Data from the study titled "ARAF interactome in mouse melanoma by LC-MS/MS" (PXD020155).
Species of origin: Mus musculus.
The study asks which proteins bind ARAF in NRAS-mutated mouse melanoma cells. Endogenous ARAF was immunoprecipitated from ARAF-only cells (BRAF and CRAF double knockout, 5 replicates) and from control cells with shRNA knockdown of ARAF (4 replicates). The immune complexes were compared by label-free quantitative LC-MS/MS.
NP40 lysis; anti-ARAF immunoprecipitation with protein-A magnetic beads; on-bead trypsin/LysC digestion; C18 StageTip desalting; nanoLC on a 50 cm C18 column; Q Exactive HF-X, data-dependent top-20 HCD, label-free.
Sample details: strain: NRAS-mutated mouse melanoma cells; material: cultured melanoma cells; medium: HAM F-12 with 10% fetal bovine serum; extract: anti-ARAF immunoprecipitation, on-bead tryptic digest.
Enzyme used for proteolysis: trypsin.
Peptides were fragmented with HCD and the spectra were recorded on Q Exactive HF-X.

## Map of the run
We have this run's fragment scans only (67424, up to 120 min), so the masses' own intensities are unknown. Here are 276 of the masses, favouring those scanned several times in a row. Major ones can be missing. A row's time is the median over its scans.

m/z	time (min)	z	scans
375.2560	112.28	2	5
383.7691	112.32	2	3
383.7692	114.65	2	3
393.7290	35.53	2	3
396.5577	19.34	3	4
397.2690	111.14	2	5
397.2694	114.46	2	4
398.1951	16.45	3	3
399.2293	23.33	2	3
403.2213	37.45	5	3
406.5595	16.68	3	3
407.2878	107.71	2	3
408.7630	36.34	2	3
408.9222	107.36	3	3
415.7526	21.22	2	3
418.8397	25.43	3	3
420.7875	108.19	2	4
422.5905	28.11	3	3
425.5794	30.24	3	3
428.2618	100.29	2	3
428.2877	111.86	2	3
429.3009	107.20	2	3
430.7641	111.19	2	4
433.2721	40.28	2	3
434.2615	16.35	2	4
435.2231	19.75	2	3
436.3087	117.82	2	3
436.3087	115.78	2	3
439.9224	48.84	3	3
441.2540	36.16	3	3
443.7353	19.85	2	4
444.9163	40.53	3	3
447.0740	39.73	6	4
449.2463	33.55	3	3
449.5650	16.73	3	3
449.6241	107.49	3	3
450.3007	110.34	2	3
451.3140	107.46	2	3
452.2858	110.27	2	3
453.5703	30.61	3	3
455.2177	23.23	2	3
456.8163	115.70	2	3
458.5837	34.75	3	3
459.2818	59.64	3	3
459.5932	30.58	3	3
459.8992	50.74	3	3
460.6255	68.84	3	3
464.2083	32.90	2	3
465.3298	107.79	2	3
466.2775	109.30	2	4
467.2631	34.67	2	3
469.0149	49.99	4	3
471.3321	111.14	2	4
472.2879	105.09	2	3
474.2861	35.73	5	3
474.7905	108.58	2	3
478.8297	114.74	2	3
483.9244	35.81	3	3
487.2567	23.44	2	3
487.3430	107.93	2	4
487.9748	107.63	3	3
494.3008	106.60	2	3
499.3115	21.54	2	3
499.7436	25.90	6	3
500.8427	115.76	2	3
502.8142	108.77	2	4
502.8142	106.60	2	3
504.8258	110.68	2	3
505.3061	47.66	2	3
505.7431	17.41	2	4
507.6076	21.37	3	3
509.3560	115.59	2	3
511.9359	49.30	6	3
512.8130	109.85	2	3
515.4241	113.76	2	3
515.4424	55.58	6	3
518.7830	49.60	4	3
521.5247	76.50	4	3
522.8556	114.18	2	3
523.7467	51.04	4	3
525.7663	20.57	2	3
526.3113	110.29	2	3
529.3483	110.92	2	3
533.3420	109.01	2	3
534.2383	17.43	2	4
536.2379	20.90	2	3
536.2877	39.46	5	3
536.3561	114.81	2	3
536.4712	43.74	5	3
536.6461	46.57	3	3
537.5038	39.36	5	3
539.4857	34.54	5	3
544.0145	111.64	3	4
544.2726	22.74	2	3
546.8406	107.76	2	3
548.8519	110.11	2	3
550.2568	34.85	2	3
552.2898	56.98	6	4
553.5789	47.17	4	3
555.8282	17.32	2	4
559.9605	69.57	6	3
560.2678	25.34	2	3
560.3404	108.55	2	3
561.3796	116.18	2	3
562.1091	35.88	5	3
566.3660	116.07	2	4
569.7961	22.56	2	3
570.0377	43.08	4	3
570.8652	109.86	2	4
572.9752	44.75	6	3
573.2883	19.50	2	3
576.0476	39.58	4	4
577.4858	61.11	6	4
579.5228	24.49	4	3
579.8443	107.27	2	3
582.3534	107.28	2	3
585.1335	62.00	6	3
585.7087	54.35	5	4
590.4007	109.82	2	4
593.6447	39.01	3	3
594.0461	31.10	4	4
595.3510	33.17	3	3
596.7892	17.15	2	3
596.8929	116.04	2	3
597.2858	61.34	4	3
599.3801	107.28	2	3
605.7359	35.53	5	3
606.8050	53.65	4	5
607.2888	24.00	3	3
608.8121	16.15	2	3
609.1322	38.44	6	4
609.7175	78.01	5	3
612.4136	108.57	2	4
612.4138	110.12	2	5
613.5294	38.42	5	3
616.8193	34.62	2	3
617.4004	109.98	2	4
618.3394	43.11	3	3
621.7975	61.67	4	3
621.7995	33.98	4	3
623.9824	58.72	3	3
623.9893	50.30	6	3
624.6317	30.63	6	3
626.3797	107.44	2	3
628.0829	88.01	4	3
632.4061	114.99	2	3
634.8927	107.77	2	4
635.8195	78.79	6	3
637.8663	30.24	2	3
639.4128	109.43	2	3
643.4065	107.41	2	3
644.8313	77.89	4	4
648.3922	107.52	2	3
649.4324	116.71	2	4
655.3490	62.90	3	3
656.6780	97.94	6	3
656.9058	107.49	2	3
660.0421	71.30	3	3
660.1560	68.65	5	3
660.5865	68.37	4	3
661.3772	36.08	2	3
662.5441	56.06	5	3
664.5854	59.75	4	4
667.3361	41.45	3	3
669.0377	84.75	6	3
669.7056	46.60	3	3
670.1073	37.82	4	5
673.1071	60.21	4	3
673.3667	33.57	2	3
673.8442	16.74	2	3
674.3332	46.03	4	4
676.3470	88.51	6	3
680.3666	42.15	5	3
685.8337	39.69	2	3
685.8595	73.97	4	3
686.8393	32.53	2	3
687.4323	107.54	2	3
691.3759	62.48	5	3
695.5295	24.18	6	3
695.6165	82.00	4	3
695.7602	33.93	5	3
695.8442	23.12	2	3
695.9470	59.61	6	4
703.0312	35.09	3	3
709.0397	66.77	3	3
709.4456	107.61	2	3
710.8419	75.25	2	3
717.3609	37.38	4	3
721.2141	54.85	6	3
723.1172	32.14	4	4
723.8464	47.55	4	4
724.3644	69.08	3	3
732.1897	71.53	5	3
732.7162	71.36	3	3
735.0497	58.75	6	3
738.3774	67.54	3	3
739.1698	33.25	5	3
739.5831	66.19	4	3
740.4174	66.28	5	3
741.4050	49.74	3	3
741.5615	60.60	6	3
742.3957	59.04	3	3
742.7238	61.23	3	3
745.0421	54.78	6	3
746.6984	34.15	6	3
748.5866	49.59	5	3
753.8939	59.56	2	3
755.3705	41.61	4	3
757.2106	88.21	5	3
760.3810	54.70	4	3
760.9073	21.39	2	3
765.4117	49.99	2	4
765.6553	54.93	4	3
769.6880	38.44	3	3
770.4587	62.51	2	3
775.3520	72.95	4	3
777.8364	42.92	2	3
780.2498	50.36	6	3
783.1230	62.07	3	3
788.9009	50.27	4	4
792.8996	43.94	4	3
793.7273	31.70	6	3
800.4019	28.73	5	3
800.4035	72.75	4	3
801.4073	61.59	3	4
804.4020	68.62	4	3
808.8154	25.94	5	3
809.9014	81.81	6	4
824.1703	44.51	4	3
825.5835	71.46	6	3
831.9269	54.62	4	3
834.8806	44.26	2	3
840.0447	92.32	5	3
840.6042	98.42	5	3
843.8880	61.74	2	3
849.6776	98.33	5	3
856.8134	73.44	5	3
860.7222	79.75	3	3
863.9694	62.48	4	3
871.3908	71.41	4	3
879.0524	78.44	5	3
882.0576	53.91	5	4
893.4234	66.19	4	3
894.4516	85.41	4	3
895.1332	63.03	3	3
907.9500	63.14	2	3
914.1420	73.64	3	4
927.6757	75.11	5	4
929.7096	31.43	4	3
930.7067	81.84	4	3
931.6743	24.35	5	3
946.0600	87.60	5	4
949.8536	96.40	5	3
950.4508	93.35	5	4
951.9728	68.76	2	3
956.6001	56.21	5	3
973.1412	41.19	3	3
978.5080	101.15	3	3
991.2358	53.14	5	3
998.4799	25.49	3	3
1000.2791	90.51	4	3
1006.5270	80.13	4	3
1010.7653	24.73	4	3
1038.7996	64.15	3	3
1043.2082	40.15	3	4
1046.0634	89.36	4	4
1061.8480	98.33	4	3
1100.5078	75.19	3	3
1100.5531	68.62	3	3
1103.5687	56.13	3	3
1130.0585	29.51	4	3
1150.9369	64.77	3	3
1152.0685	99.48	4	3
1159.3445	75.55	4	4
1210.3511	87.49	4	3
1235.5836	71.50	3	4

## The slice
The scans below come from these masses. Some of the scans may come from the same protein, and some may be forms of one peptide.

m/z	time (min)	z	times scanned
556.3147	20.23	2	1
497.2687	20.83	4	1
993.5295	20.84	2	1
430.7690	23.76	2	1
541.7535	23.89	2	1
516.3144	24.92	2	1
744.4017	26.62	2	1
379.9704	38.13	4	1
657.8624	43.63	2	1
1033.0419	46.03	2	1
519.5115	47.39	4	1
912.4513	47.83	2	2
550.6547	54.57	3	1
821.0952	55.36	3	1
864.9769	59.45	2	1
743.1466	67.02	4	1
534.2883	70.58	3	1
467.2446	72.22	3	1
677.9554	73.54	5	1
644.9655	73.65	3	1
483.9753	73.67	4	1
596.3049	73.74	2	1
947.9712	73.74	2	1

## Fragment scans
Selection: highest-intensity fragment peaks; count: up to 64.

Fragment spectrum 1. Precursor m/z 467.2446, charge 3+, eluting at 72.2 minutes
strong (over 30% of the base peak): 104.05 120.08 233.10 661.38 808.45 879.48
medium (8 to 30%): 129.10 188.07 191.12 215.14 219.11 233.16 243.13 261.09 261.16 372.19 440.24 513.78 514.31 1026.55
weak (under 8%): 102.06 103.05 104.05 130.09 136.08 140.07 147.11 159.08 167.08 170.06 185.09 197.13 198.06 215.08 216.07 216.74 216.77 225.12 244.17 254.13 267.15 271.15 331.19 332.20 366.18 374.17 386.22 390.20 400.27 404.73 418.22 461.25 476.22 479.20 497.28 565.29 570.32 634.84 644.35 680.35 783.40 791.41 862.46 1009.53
Ions assigned:
147.11 y1
244.17 y2
400.27 y3
514.31 y4
661.38 y5
331.19 y5 2+
808.45 y6
404.73 y6 2+
879.48 y7
440.24 y7 2+
1026.55 y8
513.78 y8 2+
570.32 y9 2+
634.84 y10 2+
261.09 b2
374.17 b3
129.10 y1-H2O
130.09 y1-NH3
497.28 y4-NH3
644.35 y5-NH3
791.41 y6-NH3
862.46 y7-NH3
1009.53 y8-NH3
233.10 a2
191.12 int(FA-CO)
215.14 int(EI-CO)
219.11 int(FA)
225.12 int(EI-H2O)
233.16 int(IF-CO)
243.13 int(EI)
261.16 int(IF)
271.15 int(NR)
332.20 int(IFA)
366.18 int(FAF)
372.19 int(EIF-H2O)
390.20 int(EIF)
418.22 int(FNR)
565.29 int(FFNR)
102.06 imm E
104.05 imm M
120.08 imm F
Proposed peptide: MEIFAFFNRPK (confidence 0.99)
Source protein: Raftlin (Rftn1, Q6A0D4)

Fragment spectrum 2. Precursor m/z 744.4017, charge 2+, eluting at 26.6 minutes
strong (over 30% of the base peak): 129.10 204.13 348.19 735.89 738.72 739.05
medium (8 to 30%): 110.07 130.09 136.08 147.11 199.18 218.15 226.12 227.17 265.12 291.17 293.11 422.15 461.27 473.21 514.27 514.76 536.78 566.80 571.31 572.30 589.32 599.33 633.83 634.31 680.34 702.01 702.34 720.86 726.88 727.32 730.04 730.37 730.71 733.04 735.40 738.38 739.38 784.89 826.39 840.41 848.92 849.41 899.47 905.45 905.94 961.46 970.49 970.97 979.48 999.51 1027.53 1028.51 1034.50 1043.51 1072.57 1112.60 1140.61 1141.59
Ions assigned:
147.11 y1
204.13 y2
291.17 y3
348.19 y4
461.27 y5
566.80 y10 2+
227.17 b2
899.47 b7
1027.53 b8
514.27 b8 2+
1140.61 b9
599.33 b10 2+
129.10 y1-H2O
130.09 y1-NH3
572.30 y6-NH3
514.76 y9-NH3 2+
633.83 b11-H2O 2+
199.18 a2
735.40 precursor-H2O 2+
735.89 precursor-NH3 2+
110.07 imm H
136.08 imm Y
Proposed peptide: LLESRYHQIGSGK (confidence 0.99)
Source protein: Heterogeneous nuclear ribonucleoprotein D-like (Hnrnpdl, Q9Z130)

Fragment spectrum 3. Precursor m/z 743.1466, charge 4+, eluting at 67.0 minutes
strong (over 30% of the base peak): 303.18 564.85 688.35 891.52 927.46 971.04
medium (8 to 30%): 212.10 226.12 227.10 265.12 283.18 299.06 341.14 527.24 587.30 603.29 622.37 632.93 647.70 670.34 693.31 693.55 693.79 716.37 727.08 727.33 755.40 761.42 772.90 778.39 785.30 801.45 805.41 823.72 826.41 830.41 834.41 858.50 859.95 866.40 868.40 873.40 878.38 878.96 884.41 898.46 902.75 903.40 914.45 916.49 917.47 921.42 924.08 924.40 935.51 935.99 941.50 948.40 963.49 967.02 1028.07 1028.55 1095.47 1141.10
Ions assigned:
801.45 y13 2+
971.04 y16 2+
647.70 y16 3+
1028.07 y17 2+
1141.10 y19 2+
587.30 b6
688.35 b7
914.45 b9
805.41 b15 2+
898.46 b24 3+
941.50 b25 3+
670.34 b7-H2O
Proposed peptide: HHLGAATPENPEIELLRLELAEMKEK isolated at M+1 (confidence 0.70)
Source protein: c-Myc-binding protein (Mycbp, Q9EQS3), if the peptide is right

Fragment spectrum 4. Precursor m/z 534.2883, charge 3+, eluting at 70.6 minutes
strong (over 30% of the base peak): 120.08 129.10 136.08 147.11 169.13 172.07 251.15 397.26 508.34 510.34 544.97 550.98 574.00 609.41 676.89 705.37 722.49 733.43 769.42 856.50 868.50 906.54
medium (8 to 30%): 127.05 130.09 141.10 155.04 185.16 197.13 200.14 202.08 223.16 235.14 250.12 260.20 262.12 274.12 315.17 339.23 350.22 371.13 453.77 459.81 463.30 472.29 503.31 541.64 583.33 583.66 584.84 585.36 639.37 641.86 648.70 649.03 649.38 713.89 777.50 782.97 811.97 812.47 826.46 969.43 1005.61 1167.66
Ions assigned:
147.11 y1
260.20 y2
777.50 y6
906.54 y7
453.77 y7 2+
1005.61 y8
503.31 y8 2+
584.84 y9 2+
641.86 y10 2+
172.07 b2
129.10 y1-H2O
130.09 y1-NH3
155.04 b2-NH3
120.08 imm F
136.08 imm Y
Proposed peptide: GNFNYVEFTRILK (confidence 0.99)
Source protein: Myosin regulatory light polypeptide 9 (Myl9, Q9CQ19)

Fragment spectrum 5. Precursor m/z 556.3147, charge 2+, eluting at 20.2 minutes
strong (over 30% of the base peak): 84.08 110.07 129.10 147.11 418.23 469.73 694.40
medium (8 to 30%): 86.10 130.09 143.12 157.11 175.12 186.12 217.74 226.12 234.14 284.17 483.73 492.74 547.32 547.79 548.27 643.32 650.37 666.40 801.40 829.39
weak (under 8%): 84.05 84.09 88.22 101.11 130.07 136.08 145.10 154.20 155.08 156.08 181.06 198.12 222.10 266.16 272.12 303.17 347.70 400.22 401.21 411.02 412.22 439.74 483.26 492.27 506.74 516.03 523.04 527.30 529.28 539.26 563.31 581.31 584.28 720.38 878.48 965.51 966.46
Ions assigned:
147.11 y1
234.14 y2
418.23 y4
266.16 y5 2+
581.31 b5
694.40 b6
347.70 b6 2+
878.48 b8
439.74 b8 2+
965.51 b9
483.26 b9 2+
129.10 y1-H2O
130.09 y1-NH3
303.17 y3-H2O
400.22 y4-H2O
401.21 y4-NH3
563.31 b5-H2O
666.40 a6
272.12 int(PSS)
84.08 imm K-NH3
86.10 imm L/I
101.11 imm K
110.07 imm H
Proposed peptide: RHSVTLPSSK (confidence 0.90)
Source protein: mRNA decay activator protein ZFP36L1 (Zfp36l1, P23950)

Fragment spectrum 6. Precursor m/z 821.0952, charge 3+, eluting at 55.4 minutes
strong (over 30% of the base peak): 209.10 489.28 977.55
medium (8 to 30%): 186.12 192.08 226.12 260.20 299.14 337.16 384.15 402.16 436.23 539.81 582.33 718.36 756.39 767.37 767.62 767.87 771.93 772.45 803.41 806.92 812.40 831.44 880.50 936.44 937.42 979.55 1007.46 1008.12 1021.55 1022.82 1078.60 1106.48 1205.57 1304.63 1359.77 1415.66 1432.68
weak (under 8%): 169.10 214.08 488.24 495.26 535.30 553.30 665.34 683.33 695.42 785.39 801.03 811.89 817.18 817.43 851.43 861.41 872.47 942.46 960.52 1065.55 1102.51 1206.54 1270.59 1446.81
Ions assigned:
260.20 y2
582.33 y5
695.42 y6
880.50 y8
977.55 y9
489.28 y9 2+
1078.60 y10
539.81 y10 2+
1359.77 y13
1446.81 y14
1021.55 y20 2+
1102.51 b12
1270.59 b14
960.52 y9-NH3
214.08 b3-H2O
402.16 b5-H2O
299.14 int(PNS)
436.23 int(INAH)
495.26 int(PNSPV)
553.30 int(PVTSPA)
Proposed peptide: GSSSTPNSPVTSPALTPGQINAHLK (confidence 0.90)
Source protein: Inactive tyrosine-protein kinase PEAK1 (Peak1, Q69Z38)

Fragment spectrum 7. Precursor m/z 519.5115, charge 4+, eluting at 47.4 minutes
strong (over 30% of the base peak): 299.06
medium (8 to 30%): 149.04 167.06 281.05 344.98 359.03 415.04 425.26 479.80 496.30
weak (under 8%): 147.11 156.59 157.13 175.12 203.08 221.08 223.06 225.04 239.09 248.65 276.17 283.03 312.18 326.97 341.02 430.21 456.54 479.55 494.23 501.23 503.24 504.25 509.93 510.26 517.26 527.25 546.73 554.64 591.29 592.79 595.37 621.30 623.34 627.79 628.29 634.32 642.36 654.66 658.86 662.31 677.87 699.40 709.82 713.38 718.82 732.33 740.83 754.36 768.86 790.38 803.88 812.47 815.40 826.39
Ions assigned: no assignments
Proposed peptide: not identified

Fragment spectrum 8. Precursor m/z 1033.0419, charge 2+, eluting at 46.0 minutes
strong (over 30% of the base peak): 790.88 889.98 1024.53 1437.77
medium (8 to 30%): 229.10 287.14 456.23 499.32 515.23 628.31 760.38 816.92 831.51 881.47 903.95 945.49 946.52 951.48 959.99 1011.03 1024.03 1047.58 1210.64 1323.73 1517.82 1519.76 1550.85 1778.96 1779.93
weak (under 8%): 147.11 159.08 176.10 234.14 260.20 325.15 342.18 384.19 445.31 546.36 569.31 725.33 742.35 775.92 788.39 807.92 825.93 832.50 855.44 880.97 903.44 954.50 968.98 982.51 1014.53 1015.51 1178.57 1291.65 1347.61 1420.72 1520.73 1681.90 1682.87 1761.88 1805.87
Ions assigned:
147.11 y1
260.20 y2
445.31 y4
546.36 y5
831.51 y7
946.52 y8
1047.58 y9
1210.64 y10
1323.73 y11
1437.77 y12
1550.85 y13
775.92 y13 2+
1681.90 y14
1778.96 y15
889.98 y15 2+
982.51 y17 2+
159.08 b2
287.14 b3
384.19 b4
515.23 b5
628.31 b6
742.35 b7
855.44 b8
1805.87 b16
903.44 b16 2+
959.99 b17 2+
1420.72 y12-NH3
880.97 y15-H2O 2+
881.47 y15-NH3 2+
945.49 y16-NH3 2+
725.33 b7-NH3
951.48 b17-NH3 2+
1024.03 precursor-H2O 2+
1024.53 precursor-NH3 2+
229.10 int(PM)
342.18 int(PMI)
456.23 int(PMIN)
569.31 int(PMINL)
903.95 b16 2+ 13C
Proposed peptide: TGQPMINLYTDRETGKLK (confidence 0.99)
Source protein: RNA-binding protein FUS (Fus, P56959)

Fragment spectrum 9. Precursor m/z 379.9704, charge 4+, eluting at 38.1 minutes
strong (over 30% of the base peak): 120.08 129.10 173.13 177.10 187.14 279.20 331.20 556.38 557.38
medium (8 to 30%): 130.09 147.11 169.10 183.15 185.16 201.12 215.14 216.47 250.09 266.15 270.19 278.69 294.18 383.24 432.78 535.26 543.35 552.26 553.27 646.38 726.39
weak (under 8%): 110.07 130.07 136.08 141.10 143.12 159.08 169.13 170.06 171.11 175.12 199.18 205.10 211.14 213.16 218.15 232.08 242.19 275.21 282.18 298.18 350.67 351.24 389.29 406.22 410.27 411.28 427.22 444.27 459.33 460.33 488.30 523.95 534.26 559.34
Ions assigned:
175.12 y1
383.24 y6 2+
432.78 y7 2+
298.18 b3
427.22 b4
270.19 y2-H2O
488.30 y8-H2O 2+
171.11 a2
110.07 imm H
Proposed peptide: TPVEPEVAIHRIR (confidence 0.90)
Source protein: Small ribosomal subunit protein uS10 (Rps20, P60867)

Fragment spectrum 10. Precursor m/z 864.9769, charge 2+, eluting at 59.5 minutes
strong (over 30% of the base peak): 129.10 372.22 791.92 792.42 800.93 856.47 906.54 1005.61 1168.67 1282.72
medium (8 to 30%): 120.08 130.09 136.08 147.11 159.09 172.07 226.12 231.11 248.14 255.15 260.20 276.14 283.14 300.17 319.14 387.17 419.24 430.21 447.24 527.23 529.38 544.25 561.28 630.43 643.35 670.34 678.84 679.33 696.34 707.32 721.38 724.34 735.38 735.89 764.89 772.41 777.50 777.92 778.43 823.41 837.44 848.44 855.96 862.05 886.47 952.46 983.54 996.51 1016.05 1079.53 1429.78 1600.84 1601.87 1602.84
Relative to scan 4, the neutral mass is about 128.10 Da heavier. Recurring here: that scan's y1, y2, y6, y7 and y8. Moved by the same mass: scan 4's b2 to 300.17 (b3 here).
Ions assigned:
147.11 y1
260.20 y2
529.38 y4
630.43 y5
777.50 y6
906.54 y7
1005.61 y8
1168.67 y9
1282.72 y10
1429.78 y11
772.41 y12 2+
1600.84 y13
800.93 y13 2+
300.17 b3
447.24 b4
561.28 b5
724.34 b6
823.41 b7
952.46 b8
678.84 b11 2+
735.38 b12 2+
791.92 b13 2+
129.10 y1-H2O
130.09 y1-NH3
792.42 y13-NH3 2+
283.14 b3-NH3
430.21 b4-NH3
544.25 b5-NH3
707.32 b6-NH3
670.34 b11-NH3 2+
419.24 a4
696.34 a6
855.96 precursor-H2O 2+
856.47 precursor-NH3 2+
172.07 int(GN)
319.14 int(GNF)
120.08 imm F
136.08 imm Y
735.89 b12 2+ 13C
Proposed peptide: KGNFNYVEFTRILK (confidence 0.99)
Source protein: Myosin regulatory light polypeptide 9 (Myl9, Q9CQ19)

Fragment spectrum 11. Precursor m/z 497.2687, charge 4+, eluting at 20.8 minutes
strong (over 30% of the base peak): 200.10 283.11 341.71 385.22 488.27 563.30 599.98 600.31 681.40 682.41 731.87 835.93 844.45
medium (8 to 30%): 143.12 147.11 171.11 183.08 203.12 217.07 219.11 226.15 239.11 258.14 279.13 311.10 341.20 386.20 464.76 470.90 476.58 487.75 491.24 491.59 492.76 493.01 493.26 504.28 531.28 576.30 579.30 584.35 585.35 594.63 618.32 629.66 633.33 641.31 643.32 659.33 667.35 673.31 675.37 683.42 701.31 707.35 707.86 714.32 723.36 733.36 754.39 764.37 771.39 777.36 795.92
Ions assigned:
147.11 y1
531.28 y4
659.33 y5
667.35 y10 2+
731.87 y11 2+
795.92 y12 2+
844.45 y13 2+
563.30 y13 3+
629.66 y15 3+
171.11 b2
258.14 y2-NH3
385.22 y3-H2O
386.20 y3-NH3
723.36 y11-NH3 2+
835.93 y13-NH3 2+
143.12 a2
492.76 precursor-H2O 4+
493.01 precursor-NH3 4+
493.26 precursor-NH3 4+ 13C
Proposed peptide: VAQPKEVYRQQQQQQK (confidence 0.99)
Source protein: Heterogeneous nuclear ribonucleoprotein D-like (Hnrnpdl, Q9Z130)

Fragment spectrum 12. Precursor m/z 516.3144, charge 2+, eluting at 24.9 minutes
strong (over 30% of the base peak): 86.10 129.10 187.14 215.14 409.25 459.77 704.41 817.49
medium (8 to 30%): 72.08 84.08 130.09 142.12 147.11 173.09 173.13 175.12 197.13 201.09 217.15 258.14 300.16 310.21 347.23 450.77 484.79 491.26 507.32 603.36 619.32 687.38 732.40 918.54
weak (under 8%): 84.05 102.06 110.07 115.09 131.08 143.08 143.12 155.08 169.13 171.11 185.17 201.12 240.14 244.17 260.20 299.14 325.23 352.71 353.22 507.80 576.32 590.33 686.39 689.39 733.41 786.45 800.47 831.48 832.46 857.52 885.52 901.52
Ions assigned:
147.11 y1
603.36 y5
704.41 y6
352.71 y6 2+
817.49 y7
409.25 y7 2+
918.54 y8
459.77 y8 2+
215.14 b2
786.45 b7
885.52 b8
129.10 y1-H2O
130.09 y1-NH3
686.39 y6-H2O
687.38 y6-NH3
901.52 y8-NH3
450.77 y8-H2O 2+
197.13 b2-H2O
310.21 b3-H2O
187.14 a2
857.52 a8
507.80 precursor-NH3 2+
72.08 imm V
84.08 imm K-NH3
86.10 imm L/I
Proposed peptide: ITLTSRNVK (confidence 0.99)
Source protein: Small ribosomal subunit protein uS10 (Rps20, P60867)

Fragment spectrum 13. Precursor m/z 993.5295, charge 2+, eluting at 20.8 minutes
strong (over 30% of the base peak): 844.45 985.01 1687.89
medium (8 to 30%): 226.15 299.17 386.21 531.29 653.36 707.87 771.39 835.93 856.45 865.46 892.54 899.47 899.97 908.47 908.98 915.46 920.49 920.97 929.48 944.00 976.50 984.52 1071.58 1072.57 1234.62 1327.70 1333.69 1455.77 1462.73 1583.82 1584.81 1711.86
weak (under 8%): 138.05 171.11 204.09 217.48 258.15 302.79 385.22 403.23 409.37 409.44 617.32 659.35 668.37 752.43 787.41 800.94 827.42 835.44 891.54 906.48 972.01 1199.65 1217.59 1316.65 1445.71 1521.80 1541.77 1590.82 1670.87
The same neutral mass as scan 11, at another charge and at about the same time. Recurring here: that scan's b2, y4, y5 and y13 2+.
Ions assigned:
403.23 y3
531.29 y4
659.35 y5
787.41 y6
915.46 y7
1234.62 y9
1333.69 y10
1462.73 y11
1590.82 y12
1687.89 y13
844.45 y13 2+
908.47 y14 2+
944.00 y15 2+
171.11 b2
299.17 b3
653.36 b6
752.43 b7
1071.58 b9
1199.65 b10
1327.70 b11
1455.77 b12
1583.82 b13
1711.86 b14
856.45 b14 2+
920.49 b15 2+
258.15 y2-NH3
386.21 y3-NH3
1217.59 y9-NH3
1316.65 y10-NH3
1445.71 y11-NH3
1670.87 y13-NH3
835.44 y13-H2O 2+
835.93 y13-NH3 2+
899.47 y14-H2O 2+
899.97 y14-NH3 2+
984.52 precursor-H2O 2+
985.01 precursor-NH3 2+
226.15 int(PK)
617.32 int(PKEVY)
908.98 y14 2+ 13C
Proposed peptide: VAQPKEVYRQQQQQQK (confidence 0.99)
Source protein: Heterogeneous nuclear ribonucleoprotein D-like (Hnrnpdl, Q9Z130)

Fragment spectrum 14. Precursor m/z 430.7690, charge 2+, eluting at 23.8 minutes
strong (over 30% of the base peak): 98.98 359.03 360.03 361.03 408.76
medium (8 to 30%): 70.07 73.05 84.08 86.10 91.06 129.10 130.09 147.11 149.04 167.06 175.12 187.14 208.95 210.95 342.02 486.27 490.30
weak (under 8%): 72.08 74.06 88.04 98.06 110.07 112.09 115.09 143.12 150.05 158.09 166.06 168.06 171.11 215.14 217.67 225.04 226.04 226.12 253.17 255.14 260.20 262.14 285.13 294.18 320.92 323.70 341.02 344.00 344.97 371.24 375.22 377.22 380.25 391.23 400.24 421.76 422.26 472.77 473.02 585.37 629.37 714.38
Ions assigned:
175.12 y1
377.22 y3
490.30 y4
323.70 y5 2+
380.25 y6 2+
215.14 b2
371.24 b3
585.37 b5
158.09 y1-NH3
629.37 y5-NH3
74.06 a1
187.14 a2
421.76 precursor-H2O 2+
422.26 precursor-NH3 2+
86.10 imm L/I
112.09 imm R-NH3
Proposed peptide: TLRITTR (confidence 0.99)
Source protein: Small ribosomal subunit protein uS10 (Rps20, P60867)

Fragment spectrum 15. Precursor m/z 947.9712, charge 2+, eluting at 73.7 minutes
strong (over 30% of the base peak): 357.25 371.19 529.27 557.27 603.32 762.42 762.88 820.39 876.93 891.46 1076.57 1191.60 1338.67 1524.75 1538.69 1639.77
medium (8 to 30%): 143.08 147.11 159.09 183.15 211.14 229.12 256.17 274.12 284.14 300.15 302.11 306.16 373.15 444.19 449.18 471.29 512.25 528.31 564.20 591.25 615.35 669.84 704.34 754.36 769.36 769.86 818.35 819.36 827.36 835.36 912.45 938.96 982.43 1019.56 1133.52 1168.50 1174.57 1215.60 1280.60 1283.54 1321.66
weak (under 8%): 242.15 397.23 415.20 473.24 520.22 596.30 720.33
Ions assigned:
147.11 y1
357.25 y3
471.29 y4
528.31 y5
615.35 y6
762.42 y7
891.46 y8
1019.56 y9
1076.57 y10
1191.60 y11
596.30 y11 2+
1338.67 y12
669.84 y12 2+
1524.75 y13
762.88 y13 2+
1639.77 y14
820.39 y14 2+
876.93 y15 2+
912.45 y16 2+
143.08 b2
256.17 b3
371.19 b4
557.27 b5
704.34 b6
819.36 b7
1133.52 b10
1280.60 b11
1538.69 b14
1174.57 y11-NH3
754.36 y13-NH3 2+
529.27 a5
938.96 precursor-H2O 2+
183.15 int(PI-CO)
211.14 int(PI)
229.12 int(ID)
274.12 int(DW-CO)
300.15 int(AID)
302.11 int(DW)
415.20 int(IDW)
449.18 int(DWF)
159.09 imm W
Proposed peptide: AAIDWFDGKEFSGNPIK (confidence 0.99)
Source protein: RNA-binding protein FUS (Fus, P56959)

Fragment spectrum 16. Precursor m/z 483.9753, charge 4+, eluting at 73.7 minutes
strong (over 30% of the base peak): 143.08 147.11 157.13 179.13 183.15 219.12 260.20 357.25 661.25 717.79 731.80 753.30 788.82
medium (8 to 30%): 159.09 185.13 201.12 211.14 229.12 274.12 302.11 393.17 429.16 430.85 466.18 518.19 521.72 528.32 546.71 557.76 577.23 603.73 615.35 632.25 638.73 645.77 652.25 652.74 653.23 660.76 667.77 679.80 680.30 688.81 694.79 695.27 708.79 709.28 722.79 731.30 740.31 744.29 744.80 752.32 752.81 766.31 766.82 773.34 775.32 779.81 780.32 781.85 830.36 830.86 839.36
Relative to scan 15, this peptide measures about 37.94 Da heavier. Shared peaks include scan 15's b2, y1, y3, y5 and y6. Shifted by that mass, divided by the ion's charge: that scan's y12 2+ to 688.81, y13 2+ to 781.85, y14 2+ to 839.36.
Ions assigned:
147.11 y1
260.20 y2
357.25 y3
179.13 y3 2+
528.32 y5
615.35 y6
688.81 y12 2+
781.85 y13 2+
839.36 y14 2+
143.08 b2
521.72 b9 2+
731.80 b13 2+
788.82 b14 2+
680.30 y12-NH3 2+
773.34 y13-NH3 2+
830.36 y14-H2O 2+
830.86 y14-NH3 2+
577.23 b10-H2O 2+
722.79 b13-H2O 2+
779.81 b14-H2O 2+
157.13 int(AI-CO)
183.15 int(PI-CO)
185.13 int(AI)
201.12 int(ID-CO)
211.14 int(PI)
229.12 int(ID)
274.12 int(DW-CO)
302.11 int(DW)
159.09 imm W
780.32 b14-H2O 2+ 13C
Proposed peptide: AAIDWFDGKEFSGNPIK plus a calcium ion in place of two protons (+37.947 Da), site not determined (confidence 0.90)
Source protein: RNA-binding protein FUS (Fus, P56959)

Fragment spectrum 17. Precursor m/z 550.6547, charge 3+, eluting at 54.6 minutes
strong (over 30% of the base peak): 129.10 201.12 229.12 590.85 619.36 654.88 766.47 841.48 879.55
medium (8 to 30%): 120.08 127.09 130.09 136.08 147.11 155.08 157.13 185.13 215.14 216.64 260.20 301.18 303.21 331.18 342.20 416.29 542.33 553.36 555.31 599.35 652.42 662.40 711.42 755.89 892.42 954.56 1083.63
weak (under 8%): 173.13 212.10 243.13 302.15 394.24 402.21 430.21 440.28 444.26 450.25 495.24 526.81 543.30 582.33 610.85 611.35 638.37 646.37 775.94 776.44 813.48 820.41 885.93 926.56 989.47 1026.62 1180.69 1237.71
Ions assigned:
147.11 y1
303.21 y2
416.29 y3
553.36 y4
652.42 y5
766.47 y6
879.55 y7
440.28 y7 2+
1026.62 y8
1083.63 y9
542.33 y9 2+
1180.69 y10
590.85 y10 2+
1237.71 y11
619.36 y11 2+
654.88 y12 2+
711.42 y13 2+
775.94 y14 2+
229.12 b2
342.20 b3
129.10 y1-H2O
130.09 y1-NH3
582.33 y10-NH3 2+
610.85 y11-NH3 2+
646.37 y12-NH3 2+
201.12 a2
127.09 int(GP-CO)
155.08 int(GP)
157.13 int(IA-CO)
185.13 int(IA)
212.10 int(GPG)
215.14 int(EI-CO)
243.13 int(EI)
302.15 int(PGF)
120.08 imm F
776.44 y14 2+ 13C
Proposed peptide: VEIAGPGFINVHLRK (confidence 0.99)
Source protein: Arginine--tRNA ligase, cytoplasmic (Rars1, Q9D0I9)

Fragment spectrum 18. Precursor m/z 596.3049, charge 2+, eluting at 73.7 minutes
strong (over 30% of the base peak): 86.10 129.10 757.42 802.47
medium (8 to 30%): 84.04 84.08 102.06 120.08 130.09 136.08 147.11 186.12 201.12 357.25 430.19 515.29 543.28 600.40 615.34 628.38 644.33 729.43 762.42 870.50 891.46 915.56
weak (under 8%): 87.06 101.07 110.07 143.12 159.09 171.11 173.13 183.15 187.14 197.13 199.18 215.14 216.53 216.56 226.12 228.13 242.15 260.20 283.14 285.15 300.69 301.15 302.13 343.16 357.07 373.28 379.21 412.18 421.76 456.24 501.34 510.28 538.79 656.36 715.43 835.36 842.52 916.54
Relative to scan 15, this peptide measures about 703.33 Da lighter. Recurring here: that scan's y1, y3, y6, y7 and y8. Moved by the same mass: that scan's b10 to 430.19 (b4 here), b14 to 835.36 (b8 here).
Ions assigned:
147.11 y1
260.20 y2
357.25 y3
615.34 y6
762.42 y7
891.46 y8
510.28 y9 2+
538.79 y10 2+
301.15 b3
430.19 b4
835.36 b8
129.10 y1-H2O
130.09 y1-NH3
283.14 b3-H2O
412.18 b4-H2O
84.04 imm E-H2O
84.08 imm K-NH3
86.10 imm L/I
87.06 imm N
102.06 imm E
120.08 imm F
Proposed peptide: DGKEFSGNPIK (confidence 0.99)
Source protein: RNA-binding protein FUS (Fus, P56959)

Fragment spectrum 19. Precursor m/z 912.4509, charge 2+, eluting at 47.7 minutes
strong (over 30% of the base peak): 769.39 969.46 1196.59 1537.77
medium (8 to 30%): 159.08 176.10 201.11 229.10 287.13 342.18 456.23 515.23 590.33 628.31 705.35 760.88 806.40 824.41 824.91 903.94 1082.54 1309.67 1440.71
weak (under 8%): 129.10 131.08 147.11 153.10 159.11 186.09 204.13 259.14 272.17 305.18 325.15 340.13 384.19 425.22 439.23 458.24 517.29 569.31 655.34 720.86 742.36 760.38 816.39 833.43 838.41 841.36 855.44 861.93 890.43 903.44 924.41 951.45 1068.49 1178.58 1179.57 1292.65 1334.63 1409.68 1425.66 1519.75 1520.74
Against scan 8, the neutral mass is about 241.18 Da lighter. Recurring here: that scan's b2, b3, b4, b5, b6, b7, b8 and y1. Shifted by that mass: that scan's y4 to 204.13 (y2 here), y5 to 305.18 (y3 here), y7 to 590.33 (y5 here), y8 to 705.35 (y6 here), y9 to 806.40 (y7 here).
Ions assigned:
147.11 y1
204.13 y2
305.18 y3
590.33 y5
705.35 y6
806.40 y7
969.46 y8
1082.54 y9
1196.59 y10
1309.67 y11
655.34 y11 2+
1440.71 y12
720.86 y12 2+
1537.77 y13
769.39 y13 2+
861.93 y15 2+
159.08 b2
287.13 b3
384.19 b4
515.23 b5
628.31 b6
742.36 b7
855.44 b8
129.10 y1-H2O
951.45 y8-H2O
1178.58 y10-H2O
1292.65 y11-NH3
1520.74 y13-NH3
760.38 y13-H2O 2+
760.88 y13-NH3 2+
824.41 y14-H2O 2+
824.91 y14-NH3 2+
838.41 b8-NH3
131.08 a2
259.14 a3
903.44 precursor-H2O 2+
903.94 precursor-NH3 2+
186.09 int(GQ)
201.11 int(PM-CO)
229.10 int(PM)
342.18 int(PMI)
456.23 int(PMIN)
569.31 int(PMINL)
Proposed peptide: TGQPMINLYTDRETGK (confidence 0.99)
Source protein: RNA-binding protein FUS (Fus, P56959)

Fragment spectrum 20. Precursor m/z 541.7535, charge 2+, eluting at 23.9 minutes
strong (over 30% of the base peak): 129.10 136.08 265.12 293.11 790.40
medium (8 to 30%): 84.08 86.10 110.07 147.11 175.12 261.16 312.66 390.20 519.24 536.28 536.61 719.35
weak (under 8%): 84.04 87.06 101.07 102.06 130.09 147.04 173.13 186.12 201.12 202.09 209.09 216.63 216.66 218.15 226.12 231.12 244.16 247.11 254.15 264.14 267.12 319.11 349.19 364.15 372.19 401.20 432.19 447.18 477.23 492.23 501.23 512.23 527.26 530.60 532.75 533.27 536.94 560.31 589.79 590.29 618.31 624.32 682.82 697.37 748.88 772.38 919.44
Ions assigned:
147.11 y1
261.16 y2
390.20 y3
519.24 y4
618.31 y5
719.35 y6
790.40 y7
919.44 y8
293.11 b2
364.15 b3
129.10 y1-H2O
130.09 y1-NH3
372.19 y3-H2O
501.23 y4-H2O
772.38 y7-H2O
447.18 b4-H2O
265.12 a2
532.75 precursor-H2O 2+
173.13 int(TV-CO)
201.12 int(TV)
401.20 int(EATV)
84.04 imm E-H2O
84.08 imm K-NH3
87.06 imm N
102.06 imm E
136.08 imm Y
Proposed peptide: YEATVEENK (confidence 0.99)
Source protein: c-Myc-binding protein (Mycbp, Q9EQS3)

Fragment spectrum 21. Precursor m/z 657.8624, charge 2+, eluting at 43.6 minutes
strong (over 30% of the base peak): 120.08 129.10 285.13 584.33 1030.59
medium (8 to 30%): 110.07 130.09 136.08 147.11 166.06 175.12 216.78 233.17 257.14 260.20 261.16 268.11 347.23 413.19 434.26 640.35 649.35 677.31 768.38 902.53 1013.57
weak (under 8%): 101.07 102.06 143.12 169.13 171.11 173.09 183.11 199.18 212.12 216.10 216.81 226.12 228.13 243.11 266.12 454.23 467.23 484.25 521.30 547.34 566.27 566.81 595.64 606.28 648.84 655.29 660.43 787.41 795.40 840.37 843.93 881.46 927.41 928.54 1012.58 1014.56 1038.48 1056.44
Ions assigned:
147.11 y1
260.20 y2
347.23 y3
434.26 y4
547.34 y5
660.43 y6
902.53 y8
1030.59 y9
584.33 y10 2+
285.13 b2
413.19 b3
655.29 b5
768.38 b6
881.46 b7
129.10 y1-H2O
130.09 y1-NH3
1012.58 y9-H2O
1013.57 y9-NH3
1038.48 b9-NH3
257.14 a2
649.35 precursor-NH3 2+
243.11 int(QN)
266.12 int(HQ)
484.25 int(QNQL)
101.07 imm Q
110.07 imm H
120.08 imm F
Proposed peptide: FHQNQLLSSLK (confidence 0.99)
Source protein: mRNA decay activator protein ZFP36L1 (Zfp36l1, P23950)

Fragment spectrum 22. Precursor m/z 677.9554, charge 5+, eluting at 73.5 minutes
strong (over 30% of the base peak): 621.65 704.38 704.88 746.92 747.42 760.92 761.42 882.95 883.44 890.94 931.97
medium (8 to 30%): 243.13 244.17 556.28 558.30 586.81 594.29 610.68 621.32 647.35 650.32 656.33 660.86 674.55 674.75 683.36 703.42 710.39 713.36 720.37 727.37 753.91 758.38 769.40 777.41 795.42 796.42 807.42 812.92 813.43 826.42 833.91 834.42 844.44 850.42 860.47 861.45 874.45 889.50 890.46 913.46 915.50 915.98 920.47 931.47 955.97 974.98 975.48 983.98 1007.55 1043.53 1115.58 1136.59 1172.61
Ions assigned:
860.47 y7
1007.55 y8
1136.59 y9
660.86 y11 2+
710.39 y12 2+
753.91 y13 2+
769.40 b12 2+
833.91 b13 2+
556.28 b13 3+
890.94 b14 2+
594.29 b14 3+
983.98 b16 2+
656.33 b16 3+
915.98 y16-H2O 2+
931.47 b15-H2O 2+
931.97 b15-NH3 2+
974.98 b16-H2O 2+
975.48 b16-NH3 2+
674.55 precursor-NH3 5+
674.75 precursor-NH3 5+ 13C
834.42 b13 2+ 13C
Proposed peptide: HNQRPTFRQMQLENVSVALEFLDRESIK (confidence 0.90)
Source protein: Filamin-A (Flna, Q8BTM8)

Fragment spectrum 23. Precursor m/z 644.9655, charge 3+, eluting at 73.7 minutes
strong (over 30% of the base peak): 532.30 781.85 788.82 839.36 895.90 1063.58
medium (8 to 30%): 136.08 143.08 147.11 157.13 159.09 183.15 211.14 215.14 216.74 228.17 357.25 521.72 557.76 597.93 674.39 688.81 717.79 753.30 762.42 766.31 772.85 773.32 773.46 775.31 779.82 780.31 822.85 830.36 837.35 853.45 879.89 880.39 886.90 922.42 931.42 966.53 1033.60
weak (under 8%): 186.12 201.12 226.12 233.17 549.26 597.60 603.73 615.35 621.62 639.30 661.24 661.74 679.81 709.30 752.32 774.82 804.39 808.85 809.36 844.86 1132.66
The same neutral mass as scan 16, in a different charge state and at about the same time. Shared peaks include scan 16's b9 2+, b14 2+, y1, y3, y6, y12 2+, y13 2+ and y14 2+.
Ions assigned:
147.11 y1
357.25 y3
615.35 y6
762.42 y7
688.81 y12 2+
781.85 y13 2+
839.36 y14 2+
895.90 y15 2+
597.60 y15 3+
931.42 y16 2+
143.08 b2
521.72 b9 2+
788.82 b14 2+
837.35 b15 2+
679.81 y12-H2O 2+
772.85 y13-H2O 2+
830.36 y14-H2O 2+
886.90 y15-H2O 2+
922.42 y16-H2O 2+
779.82 b14-H2O 2+
780.31 b14-NH3 2+
228.17 a3
183.15 int(PI-CO)
186.12 int(GK)
211.14 int(PI)
159.09 imm W
597.93 y15 3+ 13C
Proposed peptide: AAIDWFDGKEFSGNPIK and a calcium ion in place of two protons (+37.947 Da), position not fixed by the fragments (confidence 0.90)
Source protein: RNA-binding protein FUS (Fus, P56959)

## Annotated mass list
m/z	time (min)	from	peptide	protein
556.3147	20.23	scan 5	RHSVTLPSSK	Zfp36l1
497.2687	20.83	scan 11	VAQPKEVYRQQQQQQK	Hnrnpdl
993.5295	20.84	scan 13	VAQPKEVYRQQQQQQK	Hnrnpdl
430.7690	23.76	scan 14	TLRITTR	Rps20
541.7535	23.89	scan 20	YEATVEENK	Mycbp
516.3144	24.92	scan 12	ITLTSRNVK	Rps20
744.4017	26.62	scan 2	LLESRYHQIGSGK	Hnrnpdl
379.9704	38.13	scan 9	TPVEPEVAIHRIR	Rps20
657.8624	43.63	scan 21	FHQNQLLSSLK	Zfp36l1
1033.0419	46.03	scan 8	TGQPMINLYTDRETGKLK	Fus
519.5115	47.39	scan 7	not assigned	-
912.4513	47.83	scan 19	TGQPMINLYTDRETGK	Fus
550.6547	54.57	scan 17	VEIAGPGFINVHLRK	Rars1
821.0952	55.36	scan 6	GSSSTPNSPVTSPALTPGQINAHLK	Peak1
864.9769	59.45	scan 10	KGNFNYVEFTRILK	Myl9
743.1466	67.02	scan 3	HHLGAATPENPEIELLRLELAEMKEK isolated at M+1 (uncertain)	Mycbp, if the peptide is right
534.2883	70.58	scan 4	GNFNYVEFTRILK	Myl9
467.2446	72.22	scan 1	MEIFAFFNRPK	Rftn1
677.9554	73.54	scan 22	HNQRPTFRQMQLENVSVALEFLDRESIK	Flna
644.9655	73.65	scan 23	AAIDWFDGKEFSGNPIK with a calcium ion in place of two protons (+37.947 Da); the site is not settled	Fus
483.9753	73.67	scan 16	AAIDWFDGKEFSGNPIK, carrying a calcium ion in place of two protons (+37.947 Da) at an undetermined site	Fus
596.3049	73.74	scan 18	DGKEFSGNPIK	Fus
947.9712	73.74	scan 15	AAIDWFDGKEFSGNPIK	Fus

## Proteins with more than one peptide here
- Scans 2, 11 and 13: 2 peptides of Heterogeneous nuclear ribonucleoprotein D-like (Hnrnpdl, Q9Z130). These scans cover residues 171-183 and 188-203 of its 301 residues.
- Scans 4 and 10: 2 peptides of Myosin regulatory light polypeptide 9 (Myl9, Q9CQ19). These scans cover residues 151-164 of its 172 residues.
- Scans 5 and 21: 2 peptides of mRNA decay activator protein ZFP36L1 (Zfp36l1, P23950). These scans cover residues 52-72 of its 338 residues.
- Scans 8, 15, 16, 18, 19 and 23: 4 peptides of RNA-binding protein FUS (Fus, P56959). These scans cover residues 310-327 and 342-358 of its 518 residues.
- Scans 9, 12 and 14: 3 peptides of Small ribosomal subunit protein uS10 (Rps20, P60867). These scans cover residues 9-30 and 60-66 of its 119 residues.